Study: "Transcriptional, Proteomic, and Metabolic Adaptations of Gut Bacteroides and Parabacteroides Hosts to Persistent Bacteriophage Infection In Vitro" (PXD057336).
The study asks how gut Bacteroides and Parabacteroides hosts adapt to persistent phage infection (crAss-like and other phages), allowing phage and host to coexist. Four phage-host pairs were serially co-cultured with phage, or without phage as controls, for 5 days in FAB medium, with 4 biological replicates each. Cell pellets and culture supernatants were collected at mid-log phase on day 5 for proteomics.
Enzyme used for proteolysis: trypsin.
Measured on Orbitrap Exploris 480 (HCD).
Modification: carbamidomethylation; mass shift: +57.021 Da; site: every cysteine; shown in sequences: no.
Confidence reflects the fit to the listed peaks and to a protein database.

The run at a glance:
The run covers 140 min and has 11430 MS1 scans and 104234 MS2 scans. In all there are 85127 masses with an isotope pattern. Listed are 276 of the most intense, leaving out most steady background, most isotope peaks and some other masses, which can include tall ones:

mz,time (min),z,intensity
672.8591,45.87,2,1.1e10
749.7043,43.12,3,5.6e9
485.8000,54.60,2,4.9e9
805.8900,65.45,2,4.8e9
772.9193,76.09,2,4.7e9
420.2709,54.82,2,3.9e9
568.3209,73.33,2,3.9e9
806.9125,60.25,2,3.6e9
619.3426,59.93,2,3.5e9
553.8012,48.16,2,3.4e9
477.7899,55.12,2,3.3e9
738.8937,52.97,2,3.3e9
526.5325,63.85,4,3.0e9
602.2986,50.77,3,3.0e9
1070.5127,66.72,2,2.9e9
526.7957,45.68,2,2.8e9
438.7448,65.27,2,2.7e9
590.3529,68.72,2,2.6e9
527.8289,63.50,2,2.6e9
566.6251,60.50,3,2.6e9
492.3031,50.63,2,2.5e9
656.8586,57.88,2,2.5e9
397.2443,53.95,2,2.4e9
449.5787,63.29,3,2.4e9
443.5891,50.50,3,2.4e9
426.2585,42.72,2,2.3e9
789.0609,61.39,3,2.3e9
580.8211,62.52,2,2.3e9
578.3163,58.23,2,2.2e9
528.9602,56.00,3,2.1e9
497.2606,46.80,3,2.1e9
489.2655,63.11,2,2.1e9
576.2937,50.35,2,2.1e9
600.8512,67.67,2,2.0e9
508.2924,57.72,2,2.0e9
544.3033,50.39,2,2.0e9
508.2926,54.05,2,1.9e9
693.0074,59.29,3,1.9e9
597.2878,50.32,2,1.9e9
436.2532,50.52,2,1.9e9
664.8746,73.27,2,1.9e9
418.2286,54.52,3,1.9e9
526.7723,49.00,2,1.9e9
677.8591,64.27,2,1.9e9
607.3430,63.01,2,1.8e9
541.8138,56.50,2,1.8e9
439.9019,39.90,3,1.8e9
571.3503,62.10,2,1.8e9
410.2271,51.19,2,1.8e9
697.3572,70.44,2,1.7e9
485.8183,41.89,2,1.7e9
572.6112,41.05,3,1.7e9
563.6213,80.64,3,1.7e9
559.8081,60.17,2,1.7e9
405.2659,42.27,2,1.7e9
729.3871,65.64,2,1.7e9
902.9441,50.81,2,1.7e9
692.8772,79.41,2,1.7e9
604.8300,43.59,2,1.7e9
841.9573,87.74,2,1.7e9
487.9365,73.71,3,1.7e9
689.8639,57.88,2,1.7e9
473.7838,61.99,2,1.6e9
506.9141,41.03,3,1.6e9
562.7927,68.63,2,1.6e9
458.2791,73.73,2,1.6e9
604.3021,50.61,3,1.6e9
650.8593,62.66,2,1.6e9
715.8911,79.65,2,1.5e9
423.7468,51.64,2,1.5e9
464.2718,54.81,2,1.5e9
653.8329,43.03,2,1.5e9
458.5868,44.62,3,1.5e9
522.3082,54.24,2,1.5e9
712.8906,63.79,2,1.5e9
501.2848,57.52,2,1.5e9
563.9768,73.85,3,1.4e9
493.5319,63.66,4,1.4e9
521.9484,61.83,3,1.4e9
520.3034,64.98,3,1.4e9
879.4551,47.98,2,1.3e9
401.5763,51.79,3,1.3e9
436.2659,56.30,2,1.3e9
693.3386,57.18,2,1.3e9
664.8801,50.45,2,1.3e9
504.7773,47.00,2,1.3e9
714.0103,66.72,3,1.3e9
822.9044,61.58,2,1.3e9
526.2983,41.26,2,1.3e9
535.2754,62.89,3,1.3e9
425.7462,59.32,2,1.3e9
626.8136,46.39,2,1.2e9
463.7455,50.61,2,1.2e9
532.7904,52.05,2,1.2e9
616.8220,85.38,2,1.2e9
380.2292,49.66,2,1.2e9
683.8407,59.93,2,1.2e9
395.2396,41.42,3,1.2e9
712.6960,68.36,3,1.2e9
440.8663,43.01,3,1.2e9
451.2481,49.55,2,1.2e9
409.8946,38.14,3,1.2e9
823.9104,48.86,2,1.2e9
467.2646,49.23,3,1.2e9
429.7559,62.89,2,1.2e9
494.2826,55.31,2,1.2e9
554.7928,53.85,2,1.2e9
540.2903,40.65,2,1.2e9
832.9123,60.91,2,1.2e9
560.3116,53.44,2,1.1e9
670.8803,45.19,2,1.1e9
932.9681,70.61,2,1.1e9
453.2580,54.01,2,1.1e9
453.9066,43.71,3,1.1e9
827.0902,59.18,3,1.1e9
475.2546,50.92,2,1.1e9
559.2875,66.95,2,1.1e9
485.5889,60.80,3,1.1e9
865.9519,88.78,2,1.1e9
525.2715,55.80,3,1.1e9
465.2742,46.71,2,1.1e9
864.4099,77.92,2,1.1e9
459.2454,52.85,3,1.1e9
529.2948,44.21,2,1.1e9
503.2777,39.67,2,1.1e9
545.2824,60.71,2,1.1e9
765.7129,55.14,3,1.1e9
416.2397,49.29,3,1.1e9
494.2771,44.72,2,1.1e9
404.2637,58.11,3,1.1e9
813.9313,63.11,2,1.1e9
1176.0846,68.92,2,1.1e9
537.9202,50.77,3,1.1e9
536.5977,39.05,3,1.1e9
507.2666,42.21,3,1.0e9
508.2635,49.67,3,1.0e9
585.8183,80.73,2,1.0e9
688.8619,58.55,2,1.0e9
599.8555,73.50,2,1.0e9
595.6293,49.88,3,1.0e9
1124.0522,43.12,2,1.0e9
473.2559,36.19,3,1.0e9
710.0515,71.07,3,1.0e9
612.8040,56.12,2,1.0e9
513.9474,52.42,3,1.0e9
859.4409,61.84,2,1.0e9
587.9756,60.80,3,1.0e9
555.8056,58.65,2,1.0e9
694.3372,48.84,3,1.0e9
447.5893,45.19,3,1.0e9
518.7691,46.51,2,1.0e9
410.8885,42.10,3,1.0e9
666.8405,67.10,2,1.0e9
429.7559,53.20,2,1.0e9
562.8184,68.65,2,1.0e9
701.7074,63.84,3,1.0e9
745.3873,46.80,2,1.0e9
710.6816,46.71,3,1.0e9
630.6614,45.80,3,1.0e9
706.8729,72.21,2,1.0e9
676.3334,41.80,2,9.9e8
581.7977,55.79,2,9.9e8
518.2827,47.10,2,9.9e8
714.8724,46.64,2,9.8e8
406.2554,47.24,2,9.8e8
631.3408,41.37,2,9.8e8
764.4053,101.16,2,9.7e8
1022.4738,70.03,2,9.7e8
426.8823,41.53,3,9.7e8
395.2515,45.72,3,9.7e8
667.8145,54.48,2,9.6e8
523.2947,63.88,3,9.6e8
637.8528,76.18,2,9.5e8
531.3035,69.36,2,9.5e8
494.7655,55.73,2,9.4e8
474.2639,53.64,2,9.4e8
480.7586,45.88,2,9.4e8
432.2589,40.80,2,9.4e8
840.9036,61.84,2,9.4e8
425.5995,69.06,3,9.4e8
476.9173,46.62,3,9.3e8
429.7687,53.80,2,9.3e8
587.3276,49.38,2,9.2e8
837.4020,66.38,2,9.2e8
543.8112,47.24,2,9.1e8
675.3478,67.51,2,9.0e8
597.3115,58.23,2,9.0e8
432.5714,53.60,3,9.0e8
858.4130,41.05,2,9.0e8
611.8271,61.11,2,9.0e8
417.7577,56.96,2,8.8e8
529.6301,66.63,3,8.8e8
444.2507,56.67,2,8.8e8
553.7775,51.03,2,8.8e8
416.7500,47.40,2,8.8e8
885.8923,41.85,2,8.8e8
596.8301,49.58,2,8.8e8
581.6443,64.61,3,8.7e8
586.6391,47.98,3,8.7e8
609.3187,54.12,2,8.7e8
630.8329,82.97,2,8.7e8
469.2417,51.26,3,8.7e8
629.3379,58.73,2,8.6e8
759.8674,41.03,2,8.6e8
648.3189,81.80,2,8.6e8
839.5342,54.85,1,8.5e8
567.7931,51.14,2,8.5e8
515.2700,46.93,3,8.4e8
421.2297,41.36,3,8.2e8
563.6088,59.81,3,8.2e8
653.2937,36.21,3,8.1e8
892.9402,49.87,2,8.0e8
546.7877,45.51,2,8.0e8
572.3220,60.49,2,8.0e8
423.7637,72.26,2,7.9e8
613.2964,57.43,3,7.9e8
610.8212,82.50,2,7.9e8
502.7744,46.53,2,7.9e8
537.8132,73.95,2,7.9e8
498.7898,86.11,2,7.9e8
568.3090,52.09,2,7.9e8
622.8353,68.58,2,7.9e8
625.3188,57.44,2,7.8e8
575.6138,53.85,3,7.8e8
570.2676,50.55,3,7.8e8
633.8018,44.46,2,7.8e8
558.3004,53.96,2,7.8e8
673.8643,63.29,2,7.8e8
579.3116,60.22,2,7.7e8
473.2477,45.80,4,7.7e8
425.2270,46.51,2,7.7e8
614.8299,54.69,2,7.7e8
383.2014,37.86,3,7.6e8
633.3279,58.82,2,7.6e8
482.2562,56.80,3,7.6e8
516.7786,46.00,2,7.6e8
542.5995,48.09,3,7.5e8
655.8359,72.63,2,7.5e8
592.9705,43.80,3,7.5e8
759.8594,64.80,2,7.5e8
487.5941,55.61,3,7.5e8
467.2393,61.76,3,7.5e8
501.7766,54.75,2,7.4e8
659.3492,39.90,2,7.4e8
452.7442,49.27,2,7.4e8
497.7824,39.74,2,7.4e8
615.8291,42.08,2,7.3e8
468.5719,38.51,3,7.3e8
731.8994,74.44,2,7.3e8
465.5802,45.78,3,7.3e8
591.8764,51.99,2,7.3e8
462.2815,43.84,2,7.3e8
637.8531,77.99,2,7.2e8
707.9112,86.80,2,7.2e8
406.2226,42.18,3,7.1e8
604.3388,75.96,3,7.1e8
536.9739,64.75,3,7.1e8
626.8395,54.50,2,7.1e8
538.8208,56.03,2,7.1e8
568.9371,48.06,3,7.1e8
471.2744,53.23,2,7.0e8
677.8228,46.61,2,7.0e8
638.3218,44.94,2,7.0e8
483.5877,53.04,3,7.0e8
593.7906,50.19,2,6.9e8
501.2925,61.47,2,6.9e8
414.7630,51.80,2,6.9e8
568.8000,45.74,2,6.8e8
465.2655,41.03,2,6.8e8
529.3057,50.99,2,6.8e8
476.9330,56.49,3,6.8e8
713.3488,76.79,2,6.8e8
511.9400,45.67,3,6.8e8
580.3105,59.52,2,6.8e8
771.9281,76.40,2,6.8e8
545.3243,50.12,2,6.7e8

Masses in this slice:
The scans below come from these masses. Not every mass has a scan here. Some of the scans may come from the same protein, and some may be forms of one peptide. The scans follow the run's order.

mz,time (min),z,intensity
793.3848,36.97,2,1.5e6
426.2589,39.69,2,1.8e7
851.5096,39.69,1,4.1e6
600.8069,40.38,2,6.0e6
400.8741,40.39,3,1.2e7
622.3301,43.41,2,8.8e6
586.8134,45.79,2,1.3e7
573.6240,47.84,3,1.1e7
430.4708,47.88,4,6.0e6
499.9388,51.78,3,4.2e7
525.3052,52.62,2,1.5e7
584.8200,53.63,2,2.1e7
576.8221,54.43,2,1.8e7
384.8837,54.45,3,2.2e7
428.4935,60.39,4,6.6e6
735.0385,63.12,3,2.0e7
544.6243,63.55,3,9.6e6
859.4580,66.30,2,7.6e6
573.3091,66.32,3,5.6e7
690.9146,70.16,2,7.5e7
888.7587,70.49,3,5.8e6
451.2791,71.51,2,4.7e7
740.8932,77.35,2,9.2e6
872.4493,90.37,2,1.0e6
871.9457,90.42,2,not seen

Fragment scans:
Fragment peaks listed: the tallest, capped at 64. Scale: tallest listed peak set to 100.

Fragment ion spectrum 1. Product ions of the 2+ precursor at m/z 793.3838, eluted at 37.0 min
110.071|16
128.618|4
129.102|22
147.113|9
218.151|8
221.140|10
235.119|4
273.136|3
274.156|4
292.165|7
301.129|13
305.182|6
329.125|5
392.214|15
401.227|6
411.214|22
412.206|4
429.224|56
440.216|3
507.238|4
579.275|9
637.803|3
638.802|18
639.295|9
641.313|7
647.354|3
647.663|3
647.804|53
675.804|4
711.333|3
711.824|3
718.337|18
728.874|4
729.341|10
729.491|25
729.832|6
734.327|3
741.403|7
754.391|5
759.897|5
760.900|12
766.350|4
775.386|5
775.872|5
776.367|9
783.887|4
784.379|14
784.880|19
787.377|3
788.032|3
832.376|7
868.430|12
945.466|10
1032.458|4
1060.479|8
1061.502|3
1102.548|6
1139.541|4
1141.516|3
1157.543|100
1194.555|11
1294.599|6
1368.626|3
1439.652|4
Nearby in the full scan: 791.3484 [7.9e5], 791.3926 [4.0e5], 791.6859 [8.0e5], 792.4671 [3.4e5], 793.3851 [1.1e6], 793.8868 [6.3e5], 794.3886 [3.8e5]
Annotation:
mz,ion
110.071,imm(H)
129.102,y1-H2O
147.113,y1
218.151,y2
235.119,internal HP
273.136,internal YH-CO
274.156,b2-H2O
292.165,b2
301.129,internal YH
305.182,y3
392.214,y4
401.227,a3
411.214,b3-H2O
429.224,b3
440.216,internal PDLN
507.238,y5
579.275,y11++
638.802,y12-H2O++
639.295,y12-NH3++
641.313,b5
647.804,y12++
675.804,b12-H2O++
711.333,b13-H2O++
711.824,b13-NH3++
718.337,y7
729.341,y13++
754.391,b6
784.379,parent-H2O++
784.880,parent-NH3++
832.376,y8
868.430,b7
945.466,y9
1060.479,y10
1061.502,b9-H2O
1139.541,y11-H2O
1157.543,y11
1194.555,b10
1294.599,y12
1368.626,b12
1439.652,b13
Proposed peptide: KYHPDLNPNDSSAK
How sure: almost certain, 99%

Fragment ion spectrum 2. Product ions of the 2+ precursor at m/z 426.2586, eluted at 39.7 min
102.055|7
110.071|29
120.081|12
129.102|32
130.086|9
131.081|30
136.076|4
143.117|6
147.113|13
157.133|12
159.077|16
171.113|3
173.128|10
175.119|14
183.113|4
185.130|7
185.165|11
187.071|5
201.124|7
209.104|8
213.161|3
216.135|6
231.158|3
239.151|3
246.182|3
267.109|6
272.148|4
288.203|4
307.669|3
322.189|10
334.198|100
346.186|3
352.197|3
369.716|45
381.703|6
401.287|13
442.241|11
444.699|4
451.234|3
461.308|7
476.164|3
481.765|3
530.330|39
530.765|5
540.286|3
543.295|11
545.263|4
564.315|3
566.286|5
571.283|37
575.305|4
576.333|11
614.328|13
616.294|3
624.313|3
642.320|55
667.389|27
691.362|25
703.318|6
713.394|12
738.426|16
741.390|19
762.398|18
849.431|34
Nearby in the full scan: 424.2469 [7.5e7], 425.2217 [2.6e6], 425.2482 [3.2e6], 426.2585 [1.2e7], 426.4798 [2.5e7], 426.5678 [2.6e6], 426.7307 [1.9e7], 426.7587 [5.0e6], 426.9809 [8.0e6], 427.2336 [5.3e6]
Annotation:
mz,ion
102.055,imm(E)
110.071,imm(H)
157.133,a2
175.119,y1
185.130,b2
288.203,y2
322.189,b3
334.198,y5++
369.716,y6++
401.287,y3
451.234,b4
530.330,y4
564.315,b5
667.389,y5
738.426,y6
Proposed peptide: IAHELLR
How sure: almost certain, 99%
Looks chimeric with: VRGEEAVISADDSKVK [z=4] - y1 147.113, y2 246.182, b4 442.241, y4 461.308, b5 571.283, y5 576.333, b6 642.320, y6 691.362, b7 741.390, y7 762.398, y8 849.431

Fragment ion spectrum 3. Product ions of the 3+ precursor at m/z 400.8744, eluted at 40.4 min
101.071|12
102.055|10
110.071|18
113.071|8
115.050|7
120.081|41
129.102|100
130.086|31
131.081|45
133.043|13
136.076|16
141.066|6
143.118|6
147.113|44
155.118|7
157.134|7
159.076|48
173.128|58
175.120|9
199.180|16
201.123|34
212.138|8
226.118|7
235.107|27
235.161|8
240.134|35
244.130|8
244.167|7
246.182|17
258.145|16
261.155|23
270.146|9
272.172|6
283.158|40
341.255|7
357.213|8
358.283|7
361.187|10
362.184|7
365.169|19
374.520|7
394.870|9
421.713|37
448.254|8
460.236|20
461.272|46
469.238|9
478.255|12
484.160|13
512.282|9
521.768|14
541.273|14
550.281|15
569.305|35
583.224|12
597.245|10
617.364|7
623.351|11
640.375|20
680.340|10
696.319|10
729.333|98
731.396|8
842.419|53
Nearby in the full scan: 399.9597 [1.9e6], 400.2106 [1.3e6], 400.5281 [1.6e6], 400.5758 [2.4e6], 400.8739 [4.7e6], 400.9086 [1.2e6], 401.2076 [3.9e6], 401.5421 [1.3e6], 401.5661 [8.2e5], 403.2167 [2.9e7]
Annotation:
mz,ion
102.055,imm(E)
110.071,imm(H)
129.102,y1-H2O
130.086,y1-NH3
131.081,a2
133.043,imm(C(cam))
141.066,b2-H2O
147.113,y1
159.076,b2
173.128,internal SL-CO
201.123,internal SL
240.134,internal GSL-H2O
246.182,y2
258.145,internal GSL
357.213,y3-H2O
365.169,y6++
394.870,parent-H2O+++
421.713,y7++
478.255,y8++
484.160,internal CGHE
512.282,y4
521.768,y9++
541.273,y10-H2O++
550.281,y10++
569.305,y5
729.333,y6
842.419,y7
Proposed peptide: TGSLLCGHEVK
How sure: almost certain, 99%
Looks chimeric with: KLVQGGGVSLNK [z=3] - y2 261.155, b3 341.255, y4 461.272, y6 617.364, b7 640.375

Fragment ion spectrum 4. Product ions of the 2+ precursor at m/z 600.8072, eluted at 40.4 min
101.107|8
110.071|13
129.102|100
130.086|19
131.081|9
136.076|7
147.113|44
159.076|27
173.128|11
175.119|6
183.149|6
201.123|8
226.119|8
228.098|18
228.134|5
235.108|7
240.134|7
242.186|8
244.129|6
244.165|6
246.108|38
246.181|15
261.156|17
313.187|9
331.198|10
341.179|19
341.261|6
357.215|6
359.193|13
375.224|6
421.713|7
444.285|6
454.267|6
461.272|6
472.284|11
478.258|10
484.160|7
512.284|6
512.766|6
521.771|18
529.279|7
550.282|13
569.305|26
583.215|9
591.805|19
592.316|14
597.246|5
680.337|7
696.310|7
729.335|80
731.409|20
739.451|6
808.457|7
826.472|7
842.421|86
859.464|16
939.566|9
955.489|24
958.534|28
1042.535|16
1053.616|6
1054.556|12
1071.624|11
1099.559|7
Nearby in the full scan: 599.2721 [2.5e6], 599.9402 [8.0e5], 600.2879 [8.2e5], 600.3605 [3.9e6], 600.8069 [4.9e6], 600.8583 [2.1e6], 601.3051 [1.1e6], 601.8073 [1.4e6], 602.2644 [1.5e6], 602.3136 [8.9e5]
Same neutral mass as scan 3, in a different charge state and at about the same time. Shared peaks include scan 3's y4, y5, y6, y7, y7++, y8++, y9++ and y10++.
Annotation:
mz,ion
101.107,imm(K)
110.071,imm(H)
129.102,y1-H2O
130.086,y1-NH3
131.081,a2
147.113,y1
159.076,b2
173.128,internal SL-CO
201.123,internal SL
228.098,b3-H2O
246.108,b3
246.181,y2
331.198,a4
341.179,b4-H2O
357.215,y3-H2O
359.193,b4
375.224,y3
421.713,y7++
454.267,b5-H2O
478.258,y8++
484.160,internal CGHE
512.284,y4
512.766,y9-H2O++
521.771,y9++
550.282,y10++
569.305,y5
591.805,parent-H2O++
729.335,y6
842.421,y7
1042.535,y9
1099.559,y10
Proposed peptide: TGSLLCGHEVK
How sure: almost certain, 99%
Looks chimeric with: KLVQGGGVSLNK [z=2] - b2 242.186, y2 261.156, y4 461.272, y8 731.409, b8 739.451, y9 859.464, b10 939.566, y10 958.534

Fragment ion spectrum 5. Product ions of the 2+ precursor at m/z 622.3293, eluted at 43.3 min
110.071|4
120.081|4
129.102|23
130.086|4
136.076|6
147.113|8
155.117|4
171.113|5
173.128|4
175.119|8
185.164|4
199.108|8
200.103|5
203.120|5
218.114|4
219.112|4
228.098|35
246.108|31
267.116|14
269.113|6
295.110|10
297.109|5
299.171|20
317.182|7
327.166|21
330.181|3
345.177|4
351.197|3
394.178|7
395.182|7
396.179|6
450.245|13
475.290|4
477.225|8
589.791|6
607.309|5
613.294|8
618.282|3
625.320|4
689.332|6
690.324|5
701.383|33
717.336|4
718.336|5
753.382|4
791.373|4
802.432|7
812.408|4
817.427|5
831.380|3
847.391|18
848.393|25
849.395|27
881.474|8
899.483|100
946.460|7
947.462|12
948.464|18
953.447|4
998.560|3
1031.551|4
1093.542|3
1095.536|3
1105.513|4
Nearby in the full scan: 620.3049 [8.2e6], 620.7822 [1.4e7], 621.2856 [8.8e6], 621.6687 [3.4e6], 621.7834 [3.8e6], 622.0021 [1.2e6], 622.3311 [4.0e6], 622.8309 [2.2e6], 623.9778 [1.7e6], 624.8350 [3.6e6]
Annotation:
mz,ion
129.102,y1-H2O
130.086,y1-NH3
147.113,y1
171.113,internal PT-CO
199.108,internal PT
218.114,a3
228.098,b3-H2O
246.108,b3
317.182,a4
327.166,b4-H2O
345.177,b4
351.197,y6++
450.245,y8++
475.290,y4
625.320,internal PTPETV
701.383,y6
802.432,y7
881.474,y8-H2O
899.483,y8
998.560,y9
Proposed peptide: SGTVPTPETVQK
How sure: almost certain, 99%
Looks chimeric with: M(+15.99)FVGTAAQEDR [z=2] - y1 175.119, b2 295.110, b3 394.178, y5 618.282, y8 847.391, y9 946.460

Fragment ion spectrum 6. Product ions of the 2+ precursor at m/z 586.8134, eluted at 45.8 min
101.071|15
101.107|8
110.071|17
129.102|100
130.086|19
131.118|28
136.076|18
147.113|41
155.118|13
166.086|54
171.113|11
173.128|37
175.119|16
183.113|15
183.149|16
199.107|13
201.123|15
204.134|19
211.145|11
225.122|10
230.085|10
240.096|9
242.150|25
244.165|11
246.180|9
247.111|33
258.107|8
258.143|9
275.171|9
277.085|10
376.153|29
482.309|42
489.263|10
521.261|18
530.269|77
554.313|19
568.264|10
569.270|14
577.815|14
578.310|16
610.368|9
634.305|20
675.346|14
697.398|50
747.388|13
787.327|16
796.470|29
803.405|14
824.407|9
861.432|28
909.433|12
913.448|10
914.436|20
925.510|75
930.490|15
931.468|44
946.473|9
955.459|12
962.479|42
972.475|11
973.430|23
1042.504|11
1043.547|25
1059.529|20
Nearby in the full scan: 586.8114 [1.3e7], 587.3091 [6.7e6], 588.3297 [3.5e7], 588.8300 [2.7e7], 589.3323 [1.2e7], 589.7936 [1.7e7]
Annotation:
mz,ion
101.071,imm(Q)
101.107,imm(K)
129.102,y1-H2O
130.086,y1-NH3
147.113,y1
183.149,a2
211.145,b2
258.143,y2-NH3
275.171,y2
521.261,y9-H2O++
530.269,y9++
634.305,y5
747.388,y6
861.432,y7
962.479,y8
1042.504,y9-NH3
1059.529,y9
Proposed peptide: LPTNLTEEQK
How sure: almost certain, 99%
Looks chimeric with: LQQQWNEVK [z=2] - b2 242.150, y2 246.180, y4 489.263, y5 675.346, y6 803.405, y7 931.468

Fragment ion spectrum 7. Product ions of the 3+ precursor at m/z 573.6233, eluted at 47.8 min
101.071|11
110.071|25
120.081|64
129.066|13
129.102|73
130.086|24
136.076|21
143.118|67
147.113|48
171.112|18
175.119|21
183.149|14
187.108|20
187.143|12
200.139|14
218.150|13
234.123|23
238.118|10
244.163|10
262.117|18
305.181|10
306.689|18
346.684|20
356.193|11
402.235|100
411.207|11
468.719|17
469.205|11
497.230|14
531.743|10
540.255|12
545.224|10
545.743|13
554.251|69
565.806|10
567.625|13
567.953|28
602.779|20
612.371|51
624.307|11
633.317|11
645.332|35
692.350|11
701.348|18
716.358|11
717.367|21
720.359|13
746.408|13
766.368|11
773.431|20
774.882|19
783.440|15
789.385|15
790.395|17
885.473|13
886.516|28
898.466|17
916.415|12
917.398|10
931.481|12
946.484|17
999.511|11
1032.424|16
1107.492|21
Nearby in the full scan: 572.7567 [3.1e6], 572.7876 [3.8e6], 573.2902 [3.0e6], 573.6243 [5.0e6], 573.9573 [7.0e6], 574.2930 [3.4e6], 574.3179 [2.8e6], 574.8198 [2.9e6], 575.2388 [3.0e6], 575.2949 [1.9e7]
Annotation:
mz,ion
101.071,imm(Q)
110.071,imm(H)
120.081,imm(F)
129.102,y1-H2O
130.086,y1-NH3
143.118,a2
147.113,y1
171.112,b2
200.139,y2-H2O
218.150,y2
305.181,y3
306.689,y6++
402.235,y4
411.207,b7++
468.719,b8++
497.230,b9++
545.743,b10-NH3++
554.251,b10++
567.625,parent-H2O+++
567.953,parent-NH3+++
602.779,b11++
612.371,y6
624.307,y12-NH3++
701.348,y13++
720.359,b6
766.368,y14-NH3++
774.882,y14++
783.440,y8
898.466,y9
999.511,y10
1107.492,b10
Proposed peptide: GLFHQHTDGNPLPSAK
How sure: almost certain, 99%

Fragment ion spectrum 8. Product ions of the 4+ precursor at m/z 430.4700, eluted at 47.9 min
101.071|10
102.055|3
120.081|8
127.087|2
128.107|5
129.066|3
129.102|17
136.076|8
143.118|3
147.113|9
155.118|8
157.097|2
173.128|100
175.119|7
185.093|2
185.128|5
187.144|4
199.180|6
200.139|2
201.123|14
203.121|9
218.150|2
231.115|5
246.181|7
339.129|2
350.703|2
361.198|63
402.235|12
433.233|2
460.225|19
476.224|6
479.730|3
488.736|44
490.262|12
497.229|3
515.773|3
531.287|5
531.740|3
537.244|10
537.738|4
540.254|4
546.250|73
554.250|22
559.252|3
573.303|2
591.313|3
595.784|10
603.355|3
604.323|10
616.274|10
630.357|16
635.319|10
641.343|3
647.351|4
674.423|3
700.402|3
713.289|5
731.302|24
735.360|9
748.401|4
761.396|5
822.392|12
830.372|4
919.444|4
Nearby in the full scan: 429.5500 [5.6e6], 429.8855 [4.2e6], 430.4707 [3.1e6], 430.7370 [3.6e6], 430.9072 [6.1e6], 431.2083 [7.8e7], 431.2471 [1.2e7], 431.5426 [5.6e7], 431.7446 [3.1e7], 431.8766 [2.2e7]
Same neutral mass as scan 7, at another charge and at about the same time. Shared peaks include scan 7's b9++, b10++, y1, y2 and y4.
Annotation:
mz,ion
101.071,imm(Q)
120.081,imm(F)
129.102,y1-H2O
143.118,a2
147.113,y1
200.139,y2-H2O
201.123,y2-NH3
218.150,y2
402.235,y4
497.229,b9++
554.250,b10++
Proposed peptide: GLFHQHTDGNPLPSAK
How sure: highly likely, 90%

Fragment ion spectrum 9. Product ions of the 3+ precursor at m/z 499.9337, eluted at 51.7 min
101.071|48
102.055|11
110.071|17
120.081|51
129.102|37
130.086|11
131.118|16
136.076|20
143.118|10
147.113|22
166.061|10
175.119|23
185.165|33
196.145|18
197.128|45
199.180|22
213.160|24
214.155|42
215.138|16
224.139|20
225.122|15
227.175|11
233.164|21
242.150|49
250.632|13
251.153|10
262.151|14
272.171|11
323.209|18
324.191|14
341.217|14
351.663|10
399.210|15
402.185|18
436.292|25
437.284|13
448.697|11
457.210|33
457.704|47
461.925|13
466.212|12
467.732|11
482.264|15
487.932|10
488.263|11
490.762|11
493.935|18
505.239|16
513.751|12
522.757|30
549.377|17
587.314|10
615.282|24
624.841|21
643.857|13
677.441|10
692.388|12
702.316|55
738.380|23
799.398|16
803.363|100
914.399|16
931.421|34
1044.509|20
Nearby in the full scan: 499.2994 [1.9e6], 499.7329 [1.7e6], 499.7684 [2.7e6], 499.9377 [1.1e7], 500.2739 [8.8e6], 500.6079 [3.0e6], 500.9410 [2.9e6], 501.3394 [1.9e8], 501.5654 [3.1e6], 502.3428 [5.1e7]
Annotation:
mz,ion
101.071,a1
110.071,imm(H)
175.119,y1
185.165,internal LV-CO
199.180,internal IL-CO
213.160,internal LV
214.155,a2
224.139,b2-H2O
225.122,b2-NH3
227.175,internal IL
242.150,b2
250.632,y4++
262.151,y2
323.209,b3-H2O
324.191,b3-NH3
341.217,b3
351.663,y6++
399.210,y3
402.185,y7++
436.292,b4-H2O
457.210,y8-H2O++
457.704,y8-NH3++
466.212,y8++
493.935,parent-H2O+++
513.751,y9-H2O++
522.757,y9++
549.377,b5-H2O
615.282,y5
702.316,y6
803.363,y7
914.399,y8-NH3
931.421,y8
1044.509,y9
Proposed peptide: QLVILQTSDTHSR
How sure: highly likely, 90%

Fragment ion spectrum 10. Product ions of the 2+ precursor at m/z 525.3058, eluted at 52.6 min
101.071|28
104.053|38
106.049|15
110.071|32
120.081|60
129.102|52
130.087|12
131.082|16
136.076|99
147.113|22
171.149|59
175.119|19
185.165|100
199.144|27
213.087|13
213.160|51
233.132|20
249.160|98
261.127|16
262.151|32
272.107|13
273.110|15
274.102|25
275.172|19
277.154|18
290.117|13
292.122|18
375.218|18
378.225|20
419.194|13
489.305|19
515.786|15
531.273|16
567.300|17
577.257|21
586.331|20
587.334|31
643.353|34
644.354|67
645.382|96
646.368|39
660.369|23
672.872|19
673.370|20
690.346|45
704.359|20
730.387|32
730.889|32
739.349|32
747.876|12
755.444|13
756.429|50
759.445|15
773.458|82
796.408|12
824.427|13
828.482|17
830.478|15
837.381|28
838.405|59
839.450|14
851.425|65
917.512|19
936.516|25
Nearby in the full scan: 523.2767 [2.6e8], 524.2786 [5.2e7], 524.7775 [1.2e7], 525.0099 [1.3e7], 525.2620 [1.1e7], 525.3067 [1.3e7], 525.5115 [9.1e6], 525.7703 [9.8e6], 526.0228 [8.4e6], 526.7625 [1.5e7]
Annotation:
mz,ion
101.071,imm(Q)
129.102,y1-H2O
130.087,y1-NH3
136.076,imm(Y)
147.113,y1
249.160,a2
275.172,y3
277.154,b2
378.225,y8-H2O++
489.305,y5
755.444,y8-H2O
756.429,y8-NH3
773.458,y8
936.516,y9
Proposed peptide: LYQGVTLGAK
How sure: almost certain, 99%

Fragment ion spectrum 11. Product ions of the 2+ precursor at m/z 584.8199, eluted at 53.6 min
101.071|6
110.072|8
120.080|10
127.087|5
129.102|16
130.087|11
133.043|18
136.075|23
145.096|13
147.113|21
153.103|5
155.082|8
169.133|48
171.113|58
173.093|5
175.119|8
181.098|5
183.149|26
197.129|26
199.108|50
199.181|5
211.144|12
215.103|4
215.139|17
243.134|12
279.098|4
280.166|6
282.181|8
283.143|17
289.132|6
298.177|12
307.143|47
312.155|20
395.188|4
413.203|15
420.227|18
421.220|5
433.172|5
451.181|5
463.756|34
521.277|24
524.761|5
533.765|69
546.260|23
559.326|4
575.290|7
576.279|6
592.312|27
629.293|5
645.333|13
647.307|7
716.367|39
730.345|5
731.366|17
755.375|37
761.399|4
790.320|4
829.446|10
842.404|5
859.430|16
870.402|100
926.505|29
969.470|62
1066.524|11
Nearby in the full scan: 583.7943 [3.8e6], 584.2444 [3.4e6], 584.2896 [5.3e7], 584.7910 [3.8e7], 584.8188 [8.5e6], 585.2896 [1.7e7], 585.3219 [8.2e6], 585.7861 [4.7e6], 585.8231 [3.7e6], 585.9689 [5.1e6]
Annotation:
mz,ion
175.119,y1
215.139,a2
243.134,b2
463.756,y9++
546.260,y5
645.333,y6
716.367,y7
829.446,y8
926.505,y9
Proposed peptide: IEPIAVNAADR
How sure: almost certain, 99%
Looks chimeric with: TPVDYATLCK [z=2] - y1 147.113, b2 199.108, b3 298.177, y2 307.143, b4 413.203, y3 420.227, y4 521.277, y5 592.312, b6 647.307, y6 755.375, y7 870.402, y8 969.470, y9 1066.524

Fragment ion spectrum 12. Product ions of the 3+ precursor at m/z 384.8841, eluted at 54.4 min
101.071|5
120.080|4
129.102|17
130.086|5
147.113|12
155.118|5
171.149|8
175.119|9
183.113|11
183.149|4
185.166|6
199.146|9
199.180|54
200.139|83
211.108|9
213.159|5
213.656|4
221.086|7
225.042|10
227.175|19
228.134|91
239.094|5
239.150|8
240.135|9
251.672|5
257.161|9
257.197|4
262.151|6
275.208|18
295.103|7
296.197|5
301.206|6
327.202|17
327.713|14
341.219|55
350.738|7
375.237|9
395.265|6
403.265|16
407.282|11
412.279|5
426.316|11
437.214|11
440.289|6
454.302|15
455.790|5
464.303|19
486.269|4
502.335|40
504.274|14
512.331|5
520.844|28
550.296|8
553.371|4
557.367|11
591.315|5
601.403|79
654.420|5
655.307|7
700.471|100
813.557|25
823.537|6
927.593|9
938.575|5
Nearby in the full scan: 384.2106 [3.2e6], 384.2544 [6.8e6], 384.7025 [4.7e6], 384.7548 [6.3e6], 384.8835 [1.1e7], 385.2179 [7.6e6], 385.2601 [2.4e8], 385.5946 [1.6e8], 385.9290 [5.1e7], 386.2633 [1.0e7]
Annotation:
mz,ion
175.119,y1
262.151,y2
375.237,y3
437.214,b4
486.269,y4-H2O
504.274,y4
550.296,b5
Proposed peptide: ALHDIVELSR
How sure: highly likely, 90%
Looks chimeric with: ILNIVVVQKK [z=3] - y1 147.113, b2 227.175, y2 275.208, b3 341.219, y3 403.265, b4 454.302, y4 502.335, b5 553.371, y5 601.403, y6 700.471, y7 813.557, y8 927.593

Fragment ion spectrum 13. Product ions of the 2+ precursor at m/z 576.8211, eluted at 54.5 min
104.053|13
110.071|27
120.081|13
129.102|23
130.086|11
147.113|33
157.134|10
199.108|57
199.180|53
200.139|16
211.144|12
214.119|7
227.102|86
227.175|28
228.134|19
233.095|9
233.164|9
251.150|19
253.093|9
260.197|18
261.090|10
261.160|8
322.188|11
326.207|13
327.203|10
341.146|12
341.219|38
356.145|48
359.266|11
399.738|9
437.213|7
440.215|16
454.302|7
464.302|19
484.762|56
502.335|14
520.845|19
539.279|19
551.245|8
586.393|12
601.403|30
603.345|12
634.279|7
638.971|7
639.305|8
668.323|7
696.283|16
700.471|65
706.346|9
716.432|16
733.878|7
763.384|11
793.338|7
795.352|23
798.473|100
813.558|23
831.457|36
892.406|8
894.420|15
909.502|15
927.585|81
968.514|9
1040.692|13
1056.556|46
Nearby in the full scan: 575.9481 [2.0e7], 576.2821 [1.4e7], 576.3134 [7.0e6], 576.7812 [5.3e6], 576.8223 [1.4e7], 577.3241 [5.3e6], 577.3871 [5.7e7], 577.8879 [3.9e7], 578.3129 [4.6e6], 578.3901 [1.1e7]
Annotation:
mz,ion
110.071,imm(H)
157.134,a2
322.188,b3
437.213,b4
484.762,y8++
603.345,y5
716.432,y6
831.457,y7
968.514,y8
Proposed peptide: ALHDIVELSR
How sure: highly likely, 90%
Looks chimeric with: ILNIVVVQKK [z=2] - y1 147.113, b2 227.175, b3 341.219, b4 454.302, y4 502.335, y5 601.403, y6 700.471, y7 813.558

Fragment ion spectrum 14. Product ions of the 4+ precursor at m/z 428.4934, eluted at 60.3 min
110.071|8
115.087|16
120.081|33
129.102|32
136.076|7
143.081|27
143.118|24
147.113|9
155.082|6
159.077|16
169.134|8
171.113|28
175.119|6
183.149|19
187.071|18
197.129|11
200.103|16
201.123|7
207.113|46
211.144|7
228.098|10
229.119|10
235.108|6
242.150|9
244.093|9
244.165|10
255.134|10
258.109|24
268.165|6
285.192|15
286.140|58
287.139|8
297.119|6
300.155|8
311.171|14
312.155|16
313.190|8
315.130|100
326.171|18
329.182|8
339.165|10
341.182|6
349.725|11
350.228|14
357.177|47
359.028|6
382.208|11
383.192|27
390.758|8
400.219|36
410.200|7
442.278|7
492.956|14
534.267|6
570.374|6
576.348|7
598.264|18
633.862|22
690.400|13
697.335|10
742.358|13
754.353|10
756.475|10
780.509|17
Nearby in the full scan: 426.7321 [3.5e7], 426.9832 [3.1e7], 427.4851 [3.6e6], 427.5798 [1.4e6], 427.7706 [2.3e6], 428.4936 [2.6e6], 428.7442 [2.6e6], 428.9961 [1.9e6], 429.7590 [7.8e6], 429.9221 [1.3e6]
Annotation:
mz,ion
120.081,imm(F)
175.119,y1
207.113,a2
235.108,b2
390.758,y7++
442.278,y4
492.956,y14+++
570.374,y5
576.348,y11++
633.862,y12++
690.400,y13++
780.509,y7
Proposed peptide: SFPLDADGKPIKGIPR
How sure: almost certain, 99%

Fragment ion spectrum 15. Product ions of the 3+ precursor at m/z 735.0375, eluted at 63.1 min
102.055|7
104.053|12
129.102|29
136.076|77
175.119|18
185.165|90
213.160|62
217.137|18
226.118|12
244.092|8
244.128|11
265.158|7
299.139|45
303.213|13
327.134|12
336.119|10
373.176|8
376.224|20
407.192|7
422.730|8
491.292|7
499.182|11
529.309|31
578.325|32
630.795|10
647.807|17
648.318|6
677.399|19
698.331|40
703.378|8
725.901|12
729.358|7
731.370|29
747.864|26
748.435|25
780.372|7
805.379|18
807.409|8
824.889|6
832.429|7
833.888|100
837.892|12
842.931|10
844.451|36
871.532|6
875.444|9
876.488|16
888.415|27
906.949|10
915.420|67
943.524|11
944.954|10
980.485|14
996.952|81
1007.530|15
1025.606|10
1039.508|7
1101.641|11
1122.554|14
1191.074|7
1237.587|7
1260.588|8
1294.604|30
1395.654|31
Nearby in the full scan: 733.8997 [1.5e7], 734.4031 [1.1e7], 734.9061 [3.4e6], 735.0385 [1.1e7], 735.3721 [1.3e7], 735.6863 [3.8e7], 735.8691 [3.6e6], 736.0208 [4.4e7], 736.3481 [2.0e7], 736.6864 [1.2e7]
Annotation:
mz,ion
102.055,imm(E)
175.119,y1
226.118,b2-H2O
244.128,b2
265.158,y4++
303.213,y2
422.730,y7++
529.309,y4
630.795,b11++
703.378,b6
729.358,parent-NH3+++
731.370,y6
807.409,y14++
842.931,y15++
844.451,y7
906.949,y16++
943.524,y8
980.485,y17++
1260.588,b11
Proposed peptide: DKFQAINEANEVLSDPEKR
How sure: almost certain, 99%

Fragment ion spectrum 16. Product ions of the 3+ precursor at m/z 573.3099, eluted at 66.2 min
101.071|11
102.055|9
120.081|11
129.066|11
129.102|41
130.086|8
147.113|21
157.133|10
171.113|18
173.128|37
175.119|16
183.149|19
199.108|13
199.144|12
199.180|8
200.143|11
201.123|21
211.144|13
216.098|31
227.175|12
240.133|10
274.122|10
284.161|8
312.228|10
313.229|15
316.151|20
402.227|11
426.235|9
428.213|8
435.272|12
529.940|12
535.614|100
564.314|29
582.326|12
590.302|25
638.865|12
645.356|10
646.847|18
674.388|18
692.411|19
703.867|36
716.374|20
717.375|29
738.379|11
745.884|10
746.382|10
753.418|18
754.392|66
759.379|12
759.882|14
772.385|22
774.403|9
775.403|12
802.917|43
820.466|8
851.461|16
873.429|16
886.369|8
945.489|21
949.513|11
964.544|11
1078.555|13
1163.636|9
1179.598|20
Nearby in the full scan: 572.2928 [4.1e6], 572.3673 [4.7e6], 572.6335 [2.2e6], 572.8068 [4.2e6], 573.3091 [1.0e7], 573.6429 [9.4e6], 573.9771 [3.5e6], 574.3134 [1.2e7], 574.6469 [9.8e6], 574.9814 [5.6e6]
Against scan 6, the neutral mass is about 545.30 Da heavier. The peaks in common include scan 6's b2. Moved by the same mass, divided by the ion's charge: that scan's y1 to 692.411 (y5 here), y2 to 820.466 (y6 here), y5 to 1179.598 (y9 here), y9++ to 802.917 (y13++ here).
Annotation:
mz,ion
101.071,imm(Q)
102.055,imm(E)
120.081,imm(F)
175.119,y1
183.149,a2
211.144,b2
402.227,y6-NH3++
426.235,b4
435.272,y3
535.614,y13+++
564.314,y4
590.302,y9++
646.847,y10++
692.411,y5
703.867,y11++
745.884,y12-NH3++
746.382,y12-NH3++ iso1
754.392,y12++
802.917,y13++
820.466,y6
949.513,y7
1078.555,y8
1179.598,y9
Proposed peptide: LPTNLTEEQKELFR
How sure: almost certain, 99%

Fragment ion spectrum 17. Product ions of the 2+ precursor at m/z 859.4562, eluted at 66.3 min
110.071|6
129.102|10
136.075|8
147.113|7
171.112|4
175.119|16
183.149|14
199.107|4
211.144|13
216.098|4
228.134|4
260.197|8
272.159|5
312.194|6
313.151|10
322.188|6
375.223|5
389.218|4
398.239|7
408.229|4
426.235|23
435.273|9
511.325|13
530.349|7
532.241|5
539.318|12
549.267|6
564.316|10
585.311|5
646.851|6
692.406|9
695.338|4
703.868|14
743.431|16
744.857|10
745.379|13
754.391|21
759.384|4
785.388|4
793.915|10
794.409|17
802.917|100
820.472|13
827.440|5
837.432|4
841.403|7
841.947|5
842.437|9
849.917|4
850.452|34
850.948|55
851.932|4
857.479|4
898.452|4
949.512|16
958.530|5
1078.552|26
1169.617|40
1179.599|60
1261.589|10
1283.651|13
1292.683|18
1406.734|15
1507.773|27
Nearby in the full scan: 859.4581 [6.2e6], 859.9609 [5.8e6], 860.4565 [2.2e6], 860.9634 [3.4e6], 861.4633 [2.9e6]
Same neutral mass as scan 16, in a different charge state and at about the same time. The peaks in common include that scan's y6, y7, y8, y9, y10++, y11++, y12++ and y13++.
Annotation:
mz,ion
175.119,y1
183.149,a2
199.107,internal PT
211.144,b2
216.098,internal TN
228.134,internal NL
312.194,b3
313.151,internal PTN
322.188,y2
398.239,a4
426.235,b4
435.273,y3
511.325,a5
539.318,b5
564.316,y4
646.851,y10++
692.406,y5
703.868,y11++
745.379,y12-H2O++
754.391,y12++
793.915,y13-H2O++
794.409,y13-NH3++
802.917,y13++
820.472,y6
850.452,parent-H2O++
850.948,parent-NH3++
898.452,b8
949.512,y7
1078.552,y8
1179.599,y9
1283.651,b11
1292.683,y10
1406.734,y11
1507.773,y12
Proposed peptide: LPTNLTEEQKELFR
How sure: almost certain, 99%
Looks chimeric with: IGTYNPNTNPATVDLK [z=2] - y1 147.113, b2 171.112, y2 260.197, b3 272.159, y3 375.223, b5 549.267, y7 743.431, y11 1169.617

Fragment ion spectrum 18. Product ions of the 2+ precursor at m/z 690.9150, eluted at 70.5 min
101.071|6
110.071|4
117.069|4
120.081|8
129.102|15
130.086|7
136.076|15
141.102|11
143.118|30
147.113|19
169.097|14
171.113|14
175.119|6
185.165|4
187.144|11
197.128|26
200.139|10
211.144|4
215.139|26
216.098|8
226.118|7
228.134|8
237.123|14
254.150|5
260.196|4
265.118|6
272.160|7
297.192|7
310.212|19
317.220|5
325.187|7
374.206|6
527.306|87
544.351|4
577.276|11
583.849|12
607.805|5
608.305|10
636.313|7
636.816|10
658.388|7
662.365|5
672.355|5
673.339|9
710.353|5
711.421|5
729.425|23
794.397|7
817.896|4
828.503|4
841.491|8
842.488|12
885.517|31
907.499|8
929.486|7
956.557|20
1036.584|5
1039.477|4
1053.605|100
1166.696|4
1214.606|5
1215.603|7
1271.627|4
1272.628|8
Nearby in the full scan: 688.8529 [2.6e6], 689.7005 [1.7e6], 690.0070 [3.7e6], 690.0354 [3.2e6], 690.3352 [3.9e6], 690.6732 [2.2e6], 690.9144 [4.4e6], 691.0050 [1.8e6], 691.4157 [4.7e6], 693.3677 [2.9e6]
Annotation:
mz,ion
101.071,imm(Q)
129.102,y1-H2O
130.086,y1-NH3
141.102,internal PA-CO
147.113,y1
169.097,internal PA
187.144,a2
197.128,b2-H2O
200.139,internal QV-CO
211.144,internal IP
215.139,b2
226.118,internal PAG
228.134,internal QV
260.196,y2
310.212,b3-H2O
325.187,internal PAGV
527.306,y11++
544.351,y5
583.849,y12++
658.388,y6
729.425,y7
885.517,y9
956.557,y10
1036.584,y11-NH3
1053.605,y11
1166.696,y12
Proposed peptide: ITIPAGVANGQVIK
How sure: almost certain, 99%
Looks chimeric with: GITYTNFGPGMSMGHTVAVK [z=3] - b2 171.113, b3 272.160, y3 317.220, y9 929.486, y12 1214.606, y13 1271.627

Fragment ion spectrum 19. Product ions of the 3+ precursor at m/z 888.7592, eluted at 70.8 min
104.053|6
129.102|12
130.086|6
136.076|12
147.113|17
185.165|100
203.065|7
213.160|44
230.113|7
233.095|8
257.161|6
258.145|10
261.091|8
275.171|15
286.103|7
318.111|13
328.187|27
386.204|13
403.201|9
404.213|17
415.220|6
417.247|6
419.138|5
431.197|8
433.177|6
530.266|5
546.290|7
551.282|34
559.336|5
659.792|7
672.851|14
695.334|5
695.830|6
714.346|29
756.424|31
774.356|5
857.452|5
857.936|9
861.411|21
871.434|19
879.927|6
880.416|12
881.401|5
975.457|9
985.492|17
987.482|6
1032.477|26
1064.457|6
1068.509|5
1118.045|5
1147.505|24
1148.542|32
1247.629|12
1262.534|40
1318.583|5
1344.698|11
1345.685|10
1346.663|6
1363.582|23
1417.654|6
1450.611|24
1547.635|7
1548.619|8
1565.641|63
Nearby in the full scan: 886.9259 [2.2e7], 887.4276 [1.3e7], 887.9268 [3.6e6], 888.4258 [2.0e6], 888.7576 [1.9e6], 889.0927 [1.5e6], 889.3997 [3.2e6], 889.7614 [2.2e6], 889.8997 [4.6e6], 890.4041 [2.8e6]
Annotation:
mz,ion
104.053,imm(M)
129.102,y1-H2O
130.086,y1-NH3
136.076,imm(Y)
147.113,y1
233.095,a2
257.161,y2-H2O
258.145,y2-NH3
261.091,b2
275.171,y2
318.111,b3
403.201,a4
417.247,y4
431.197,b4
530.266,b5
546.290,y5
659.792,b12++
756.424,y7
985.492,y9
1247.629,y11
1318.583,b12
1417.654,b13
Proposed peptide: MEGLVQADKCEGVVYNDPIEAAQK
How sure: almost certain, 99%
Looks chimeric with: LVDSTDDGNFYFEQK [z=2] - b2 213.160, b3 328.187, y3 404.213, b4 415.220, y4 551.282, y5 714.346, y6 861.411, y7 975.457, y8 1032.477, b10 1064.457, y9 1147.505, y10 1262.534, y11 1363.582, y12 1450.611, y13 1565.641

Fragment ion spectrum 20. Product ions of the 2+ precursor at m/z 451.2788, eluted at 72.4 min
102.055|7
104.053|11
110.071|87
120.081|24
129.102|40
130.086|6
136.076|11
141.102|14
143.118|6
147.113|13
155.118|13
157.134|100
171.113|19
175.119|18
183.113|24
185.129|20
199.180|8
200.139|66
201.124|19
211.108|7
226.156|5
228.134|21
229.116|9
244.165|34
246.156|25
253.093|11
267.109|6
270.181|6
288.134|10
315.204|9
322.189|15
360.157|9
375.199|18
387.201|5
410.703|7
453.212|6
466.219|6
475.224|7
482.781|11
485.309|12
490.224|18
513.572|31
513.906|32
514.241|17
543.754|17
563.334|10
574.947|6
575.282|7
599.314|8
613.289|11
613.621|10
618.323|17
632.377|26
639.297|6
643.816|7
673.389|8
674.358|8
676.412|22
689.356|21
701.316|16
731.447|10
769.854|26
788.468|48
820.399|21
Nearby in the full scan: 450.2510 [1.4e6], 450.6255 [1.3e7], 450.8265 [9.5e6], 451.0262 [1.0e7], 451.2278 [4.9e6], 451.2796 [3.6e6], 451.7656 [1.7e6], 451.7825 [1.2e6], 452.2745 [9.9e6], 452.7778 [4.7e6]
Annotation:
mz,ion
120.081,imm(F)
129.102,y1-H2O
130.086,y1-NH3
143.118,a2
147.113,y1
171.113,b2
226.156,y2-H2O
244.165,y2
270.181,b3
315.204,y3
485.309,y5
632.377,y6
731.447,y7
788.468,y8
Proposed peptide: IGVFGLAPK
How sure: almost certain, 99%
Looks chimeric with: ALNLDAIHDTVHEMAKDEAR [z=5] - y1 175.119, b2 185.129, y2 246.156, y3 375.199, y4 490.224, y5 618.323, y6 689.356, y7 820.399

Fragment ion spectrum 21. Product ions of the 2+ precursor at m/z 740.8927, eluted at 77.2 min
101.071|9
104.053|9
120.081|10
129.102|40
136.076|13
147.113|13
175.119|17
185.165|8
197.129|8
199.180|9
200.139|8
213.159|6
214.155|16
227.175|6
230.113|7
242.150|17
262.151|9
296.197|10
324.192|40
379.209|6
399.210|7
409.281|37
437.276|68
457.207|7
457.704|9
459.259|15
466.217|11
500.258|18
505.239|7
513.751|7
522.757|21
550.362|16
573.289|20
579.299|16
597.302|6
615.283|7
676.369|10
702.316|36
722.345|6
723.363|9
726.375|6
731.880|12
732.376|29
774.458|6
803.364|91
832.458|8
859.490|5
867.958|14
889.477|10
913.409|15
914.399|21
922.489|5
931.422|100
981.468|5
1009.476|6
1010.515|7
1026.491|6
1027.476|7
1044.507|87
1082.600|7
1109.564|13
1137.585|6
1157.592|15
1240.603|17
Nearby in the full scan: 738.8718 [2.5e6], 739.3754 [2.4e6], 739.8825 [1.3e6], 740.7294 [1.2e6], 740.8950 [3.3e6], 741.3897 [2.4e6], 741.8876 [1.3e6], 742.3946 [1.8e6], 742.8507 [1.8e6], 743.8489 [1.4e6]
Relative to scan 9, this peptide measures about 17.01 Da lighter. Recurring here: scan 9's y3, y5, y6, y7, y8, y8++, y9 and y9++.
Annotation:
mz,ion
101.071,imm(Q)
175.119,y1
185.165,internal LV-CO
197.129,a2
199.180,internal IL-CO
213.159,internal LV
214.155,internal LQ-CO
227.175,internal IL
230.113,internal QT
242.150,internal LQ
262.151,y2
296.197,a3
324.192,b3
399.210,y3
409.281,a4
437.276,b4
457.207,y8-H2O++
457.704,y8-NH3++
466.217,y8++
500.258,y4
513.751,y9-H2O++
522.757,y9++
550.362,b5
579.299,y10++
615.283,y5
676.369,y12-H2O++
702.316,y6
731.880,parent-H2O++
732.376,parent-NH3++
803.364,y7
913.409,y8-H2O
914.399,y8-NH3
931.422,y8
1026.491,y9-H2O
1027.476,y9-NH3
1044.507,y9
1157.592,y10
Proposed peptide: (-17.03)-QLVILQTSDTHSR
How sure: almost certain, 99%

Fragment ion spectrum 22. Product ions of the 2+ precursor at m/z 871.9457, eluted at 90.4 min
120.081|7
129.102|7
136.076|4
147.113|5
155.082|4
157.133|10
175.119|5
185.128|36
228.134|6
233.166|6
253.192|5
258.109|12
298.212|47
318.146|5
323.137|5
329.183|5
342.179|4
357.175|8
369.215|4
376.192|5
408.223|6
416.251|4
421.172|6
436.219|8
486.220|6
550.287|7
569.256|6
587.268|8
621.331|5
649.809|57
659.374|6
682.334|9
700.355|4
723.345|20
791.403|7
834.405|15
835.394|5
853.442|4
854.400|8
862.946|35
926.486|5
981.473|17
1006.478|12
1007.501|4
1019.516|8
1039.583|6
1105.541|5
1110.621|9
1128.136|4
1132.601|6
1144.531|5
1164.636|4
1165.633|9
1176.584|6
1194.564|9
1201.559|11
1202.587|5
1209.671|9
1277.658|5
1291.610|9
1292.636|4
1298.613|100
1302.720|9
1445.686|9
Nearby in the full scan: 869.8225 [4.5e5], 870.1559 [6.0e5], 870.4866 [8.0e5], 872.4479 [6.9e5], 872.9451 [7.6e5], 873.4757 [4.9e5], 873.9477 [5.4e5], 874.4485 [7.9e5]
Annotation:
mz,ion
120.081,imm(F)
136.076,imm(Y)
155.082,internal PG
157.133,a2
175.119,y1
185.128,b2
298.212,b3
318.146,internal PGY
376.192,y3
649.809,y12++
723.345,y13++
834.405,y8
862.946,parent-H2O++
981.473,y9
1144.531,y10
1201.559,y11
1298.613,y12
1445.686,y13
Proposed peptide: AILFPGYFGNSTVNSR
How sure: almost certain, 99%

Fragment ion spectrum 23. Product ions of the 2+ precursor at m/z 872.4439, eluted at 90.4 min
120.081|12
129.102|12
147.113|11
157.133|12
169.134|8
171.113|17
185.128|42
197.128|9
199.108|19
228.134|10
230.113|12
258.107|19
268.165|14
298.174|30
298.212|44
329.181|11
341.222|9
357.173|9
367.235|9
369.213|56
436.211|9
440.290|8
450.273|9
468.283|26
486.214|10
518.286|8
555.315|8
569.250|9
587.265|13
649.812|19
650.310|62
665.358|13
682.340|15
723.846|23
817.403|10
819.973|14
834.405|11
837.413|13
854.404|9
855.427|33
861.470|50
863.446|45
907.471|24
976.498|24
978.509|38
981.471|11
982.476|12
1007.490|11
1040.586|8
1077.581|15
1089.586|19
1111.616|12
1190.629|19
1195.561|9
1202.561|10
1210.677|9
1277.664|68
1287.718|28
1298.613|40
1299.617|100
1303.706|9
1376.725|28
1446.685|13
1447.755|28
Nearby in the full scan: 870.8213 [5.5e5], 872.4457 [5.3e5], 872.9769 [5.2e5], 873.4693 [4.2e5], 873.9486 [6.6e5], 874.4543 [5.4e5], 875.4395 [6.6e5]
Annotation:
mz,ion
120.081,imm(F)
157.133,a2
185.128,b2
650.310,y12++
723.846,y13++
863.446,parent-H2O++
982.476,y9
1202.561,y11
1299.617,y12
1446.685,y13
Proposed peptide: AILFPGYFGN(+0.98)STVNSR
How sure: less likely, 35%
Not ruled out: AILFPGYFGNSTVN(+0.98)SR [less likely, 15%]; something unlisted [about even, 50%]
The doubt is over which residue is modified.

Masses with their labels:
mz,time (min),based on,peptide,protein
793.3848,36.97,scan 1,KYHPDLNPNDSSAK,cbpA
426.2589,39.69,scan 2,IAHELLR,Serine acetyltransferase (A0A4Q5H4H2)
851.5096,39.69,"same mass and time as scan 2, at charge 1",IAHELLR,Serine acetyltransferase (A0A4Q5H4H2)
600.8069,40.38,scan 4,TGSLLCGHEVK,LruC domain-containing protein (A0A6N2UM53)
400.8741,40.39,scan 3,TGSLLCGHEVK,LruC domain-containing protein (A0A6N2UM53)
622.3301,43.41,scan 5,SGTVPTPETVQK,LruC domain-containing protein (A0A6N2UM53)
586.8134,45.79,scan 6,LPTNLTEEQK,cbpA
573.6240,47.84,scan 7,GLFHQHTDGNPLPSAK,Serine acetyltransferase (A0A4Q5H4H2)
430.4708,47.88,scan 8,GLFHQHTDGNPLPSAK,Serine acetyltransferase (A0A4Q5H4H2)
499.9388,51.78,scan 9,QLVILQTSDTHSR,Bifunctional metallophosphatase/5'-nucleotidase (A0AAQ0RSH0)
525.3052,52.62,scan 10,LYQGVTLGAK,Serine acetyltransferase (A0A4Q5H4H2)
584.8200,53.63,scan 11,IEPIAVNAADR,Bifunctional metallophosphatase/5'-nucleotidase (A0AAQ0RSH0)
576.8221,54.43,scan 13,ALHDIVELSR,Serine acetyltransferase (A0A4Q5H4H2)
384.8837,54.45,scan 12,ALHDIVELSR,Serine acetyltransferase (A0A4Q5H4H2)
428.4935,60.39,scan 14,SFPLDADGKPIKGIPR,Serine acetyltransferase (A0A4Q5H4H2)
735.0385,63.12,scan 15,DKFQAINEANEVLSDPEKR,cbpA
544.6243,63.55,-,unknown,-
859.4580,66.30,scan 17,LPTNLTEEQKELFR,cbpA
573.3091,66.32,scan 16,LPTNLTEEQKELFR,cbpA
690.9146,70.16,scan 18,ITIPAGVANGQVIK,cbpA
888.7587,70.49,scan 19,MEGLVQADKCEGVVYNDPIEAAQK,Bifunctional metallophosphatase/5'-nucleotidase (A0AAQ0RSH0)
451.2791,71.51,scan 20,IGVFGLAPK,Bifunctional metallophosphatase/5'-nucleotidase (A0AAQ0RSH0)
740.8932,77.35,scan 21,(-17.03)-QLVILQTSDTHSR,Bifunctional metallophosphatase/5'-nucleotidase (A0AAQ0RSH0)
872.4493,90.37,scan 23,AILFPGYFGN(+0.98)STVNSR (only a guess),"Serine acetyltransferase (A0A4Q5H4H2), if the peptide is right"
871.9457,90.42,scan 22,AILFPGYFGNSTVNSR,Serine acetyltransferase (A0A4Q5H4H2)

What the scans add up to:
- Scans 1, 6, 15, 16, 17 and 18: 5 peptides of Curved DNA-binding protein (cbpA, A0A6N2VPQ7, Bacteroides intestinalis). These scans cover residues 31-63, 181-194 and 297-310 of its 316 residues.
- Scans 2, 7, 8, 10, 12, 13, 14 and 22: 6 peptides of Serine acetyltransferase (EAJ06_21880, A0A4Q5H4H2, Bacteroides intestinalis). These scans cover residues 25-66, 163-169 and 223-248 of its 299 residues. Scan 23 may belong here too.
- Scans 3, 4 and 5: 2 peptides of LruC domain-containing protein (BILFYP9_02178, A0A6N2UM53, Bacteroides intestinalis). These scans cover residues 261-272 and 291-301 of its 641 residues.
- Scans 9, 11, 19, 20 and 21: 4 peptides of Bifunctional metallophosphatase/5'-nucleotidase (DWX27_13730, A0AAQ0RSH0, Bacteroides intestinalis). These scans cover residues 44-67 and 180-212 of its 300 residues.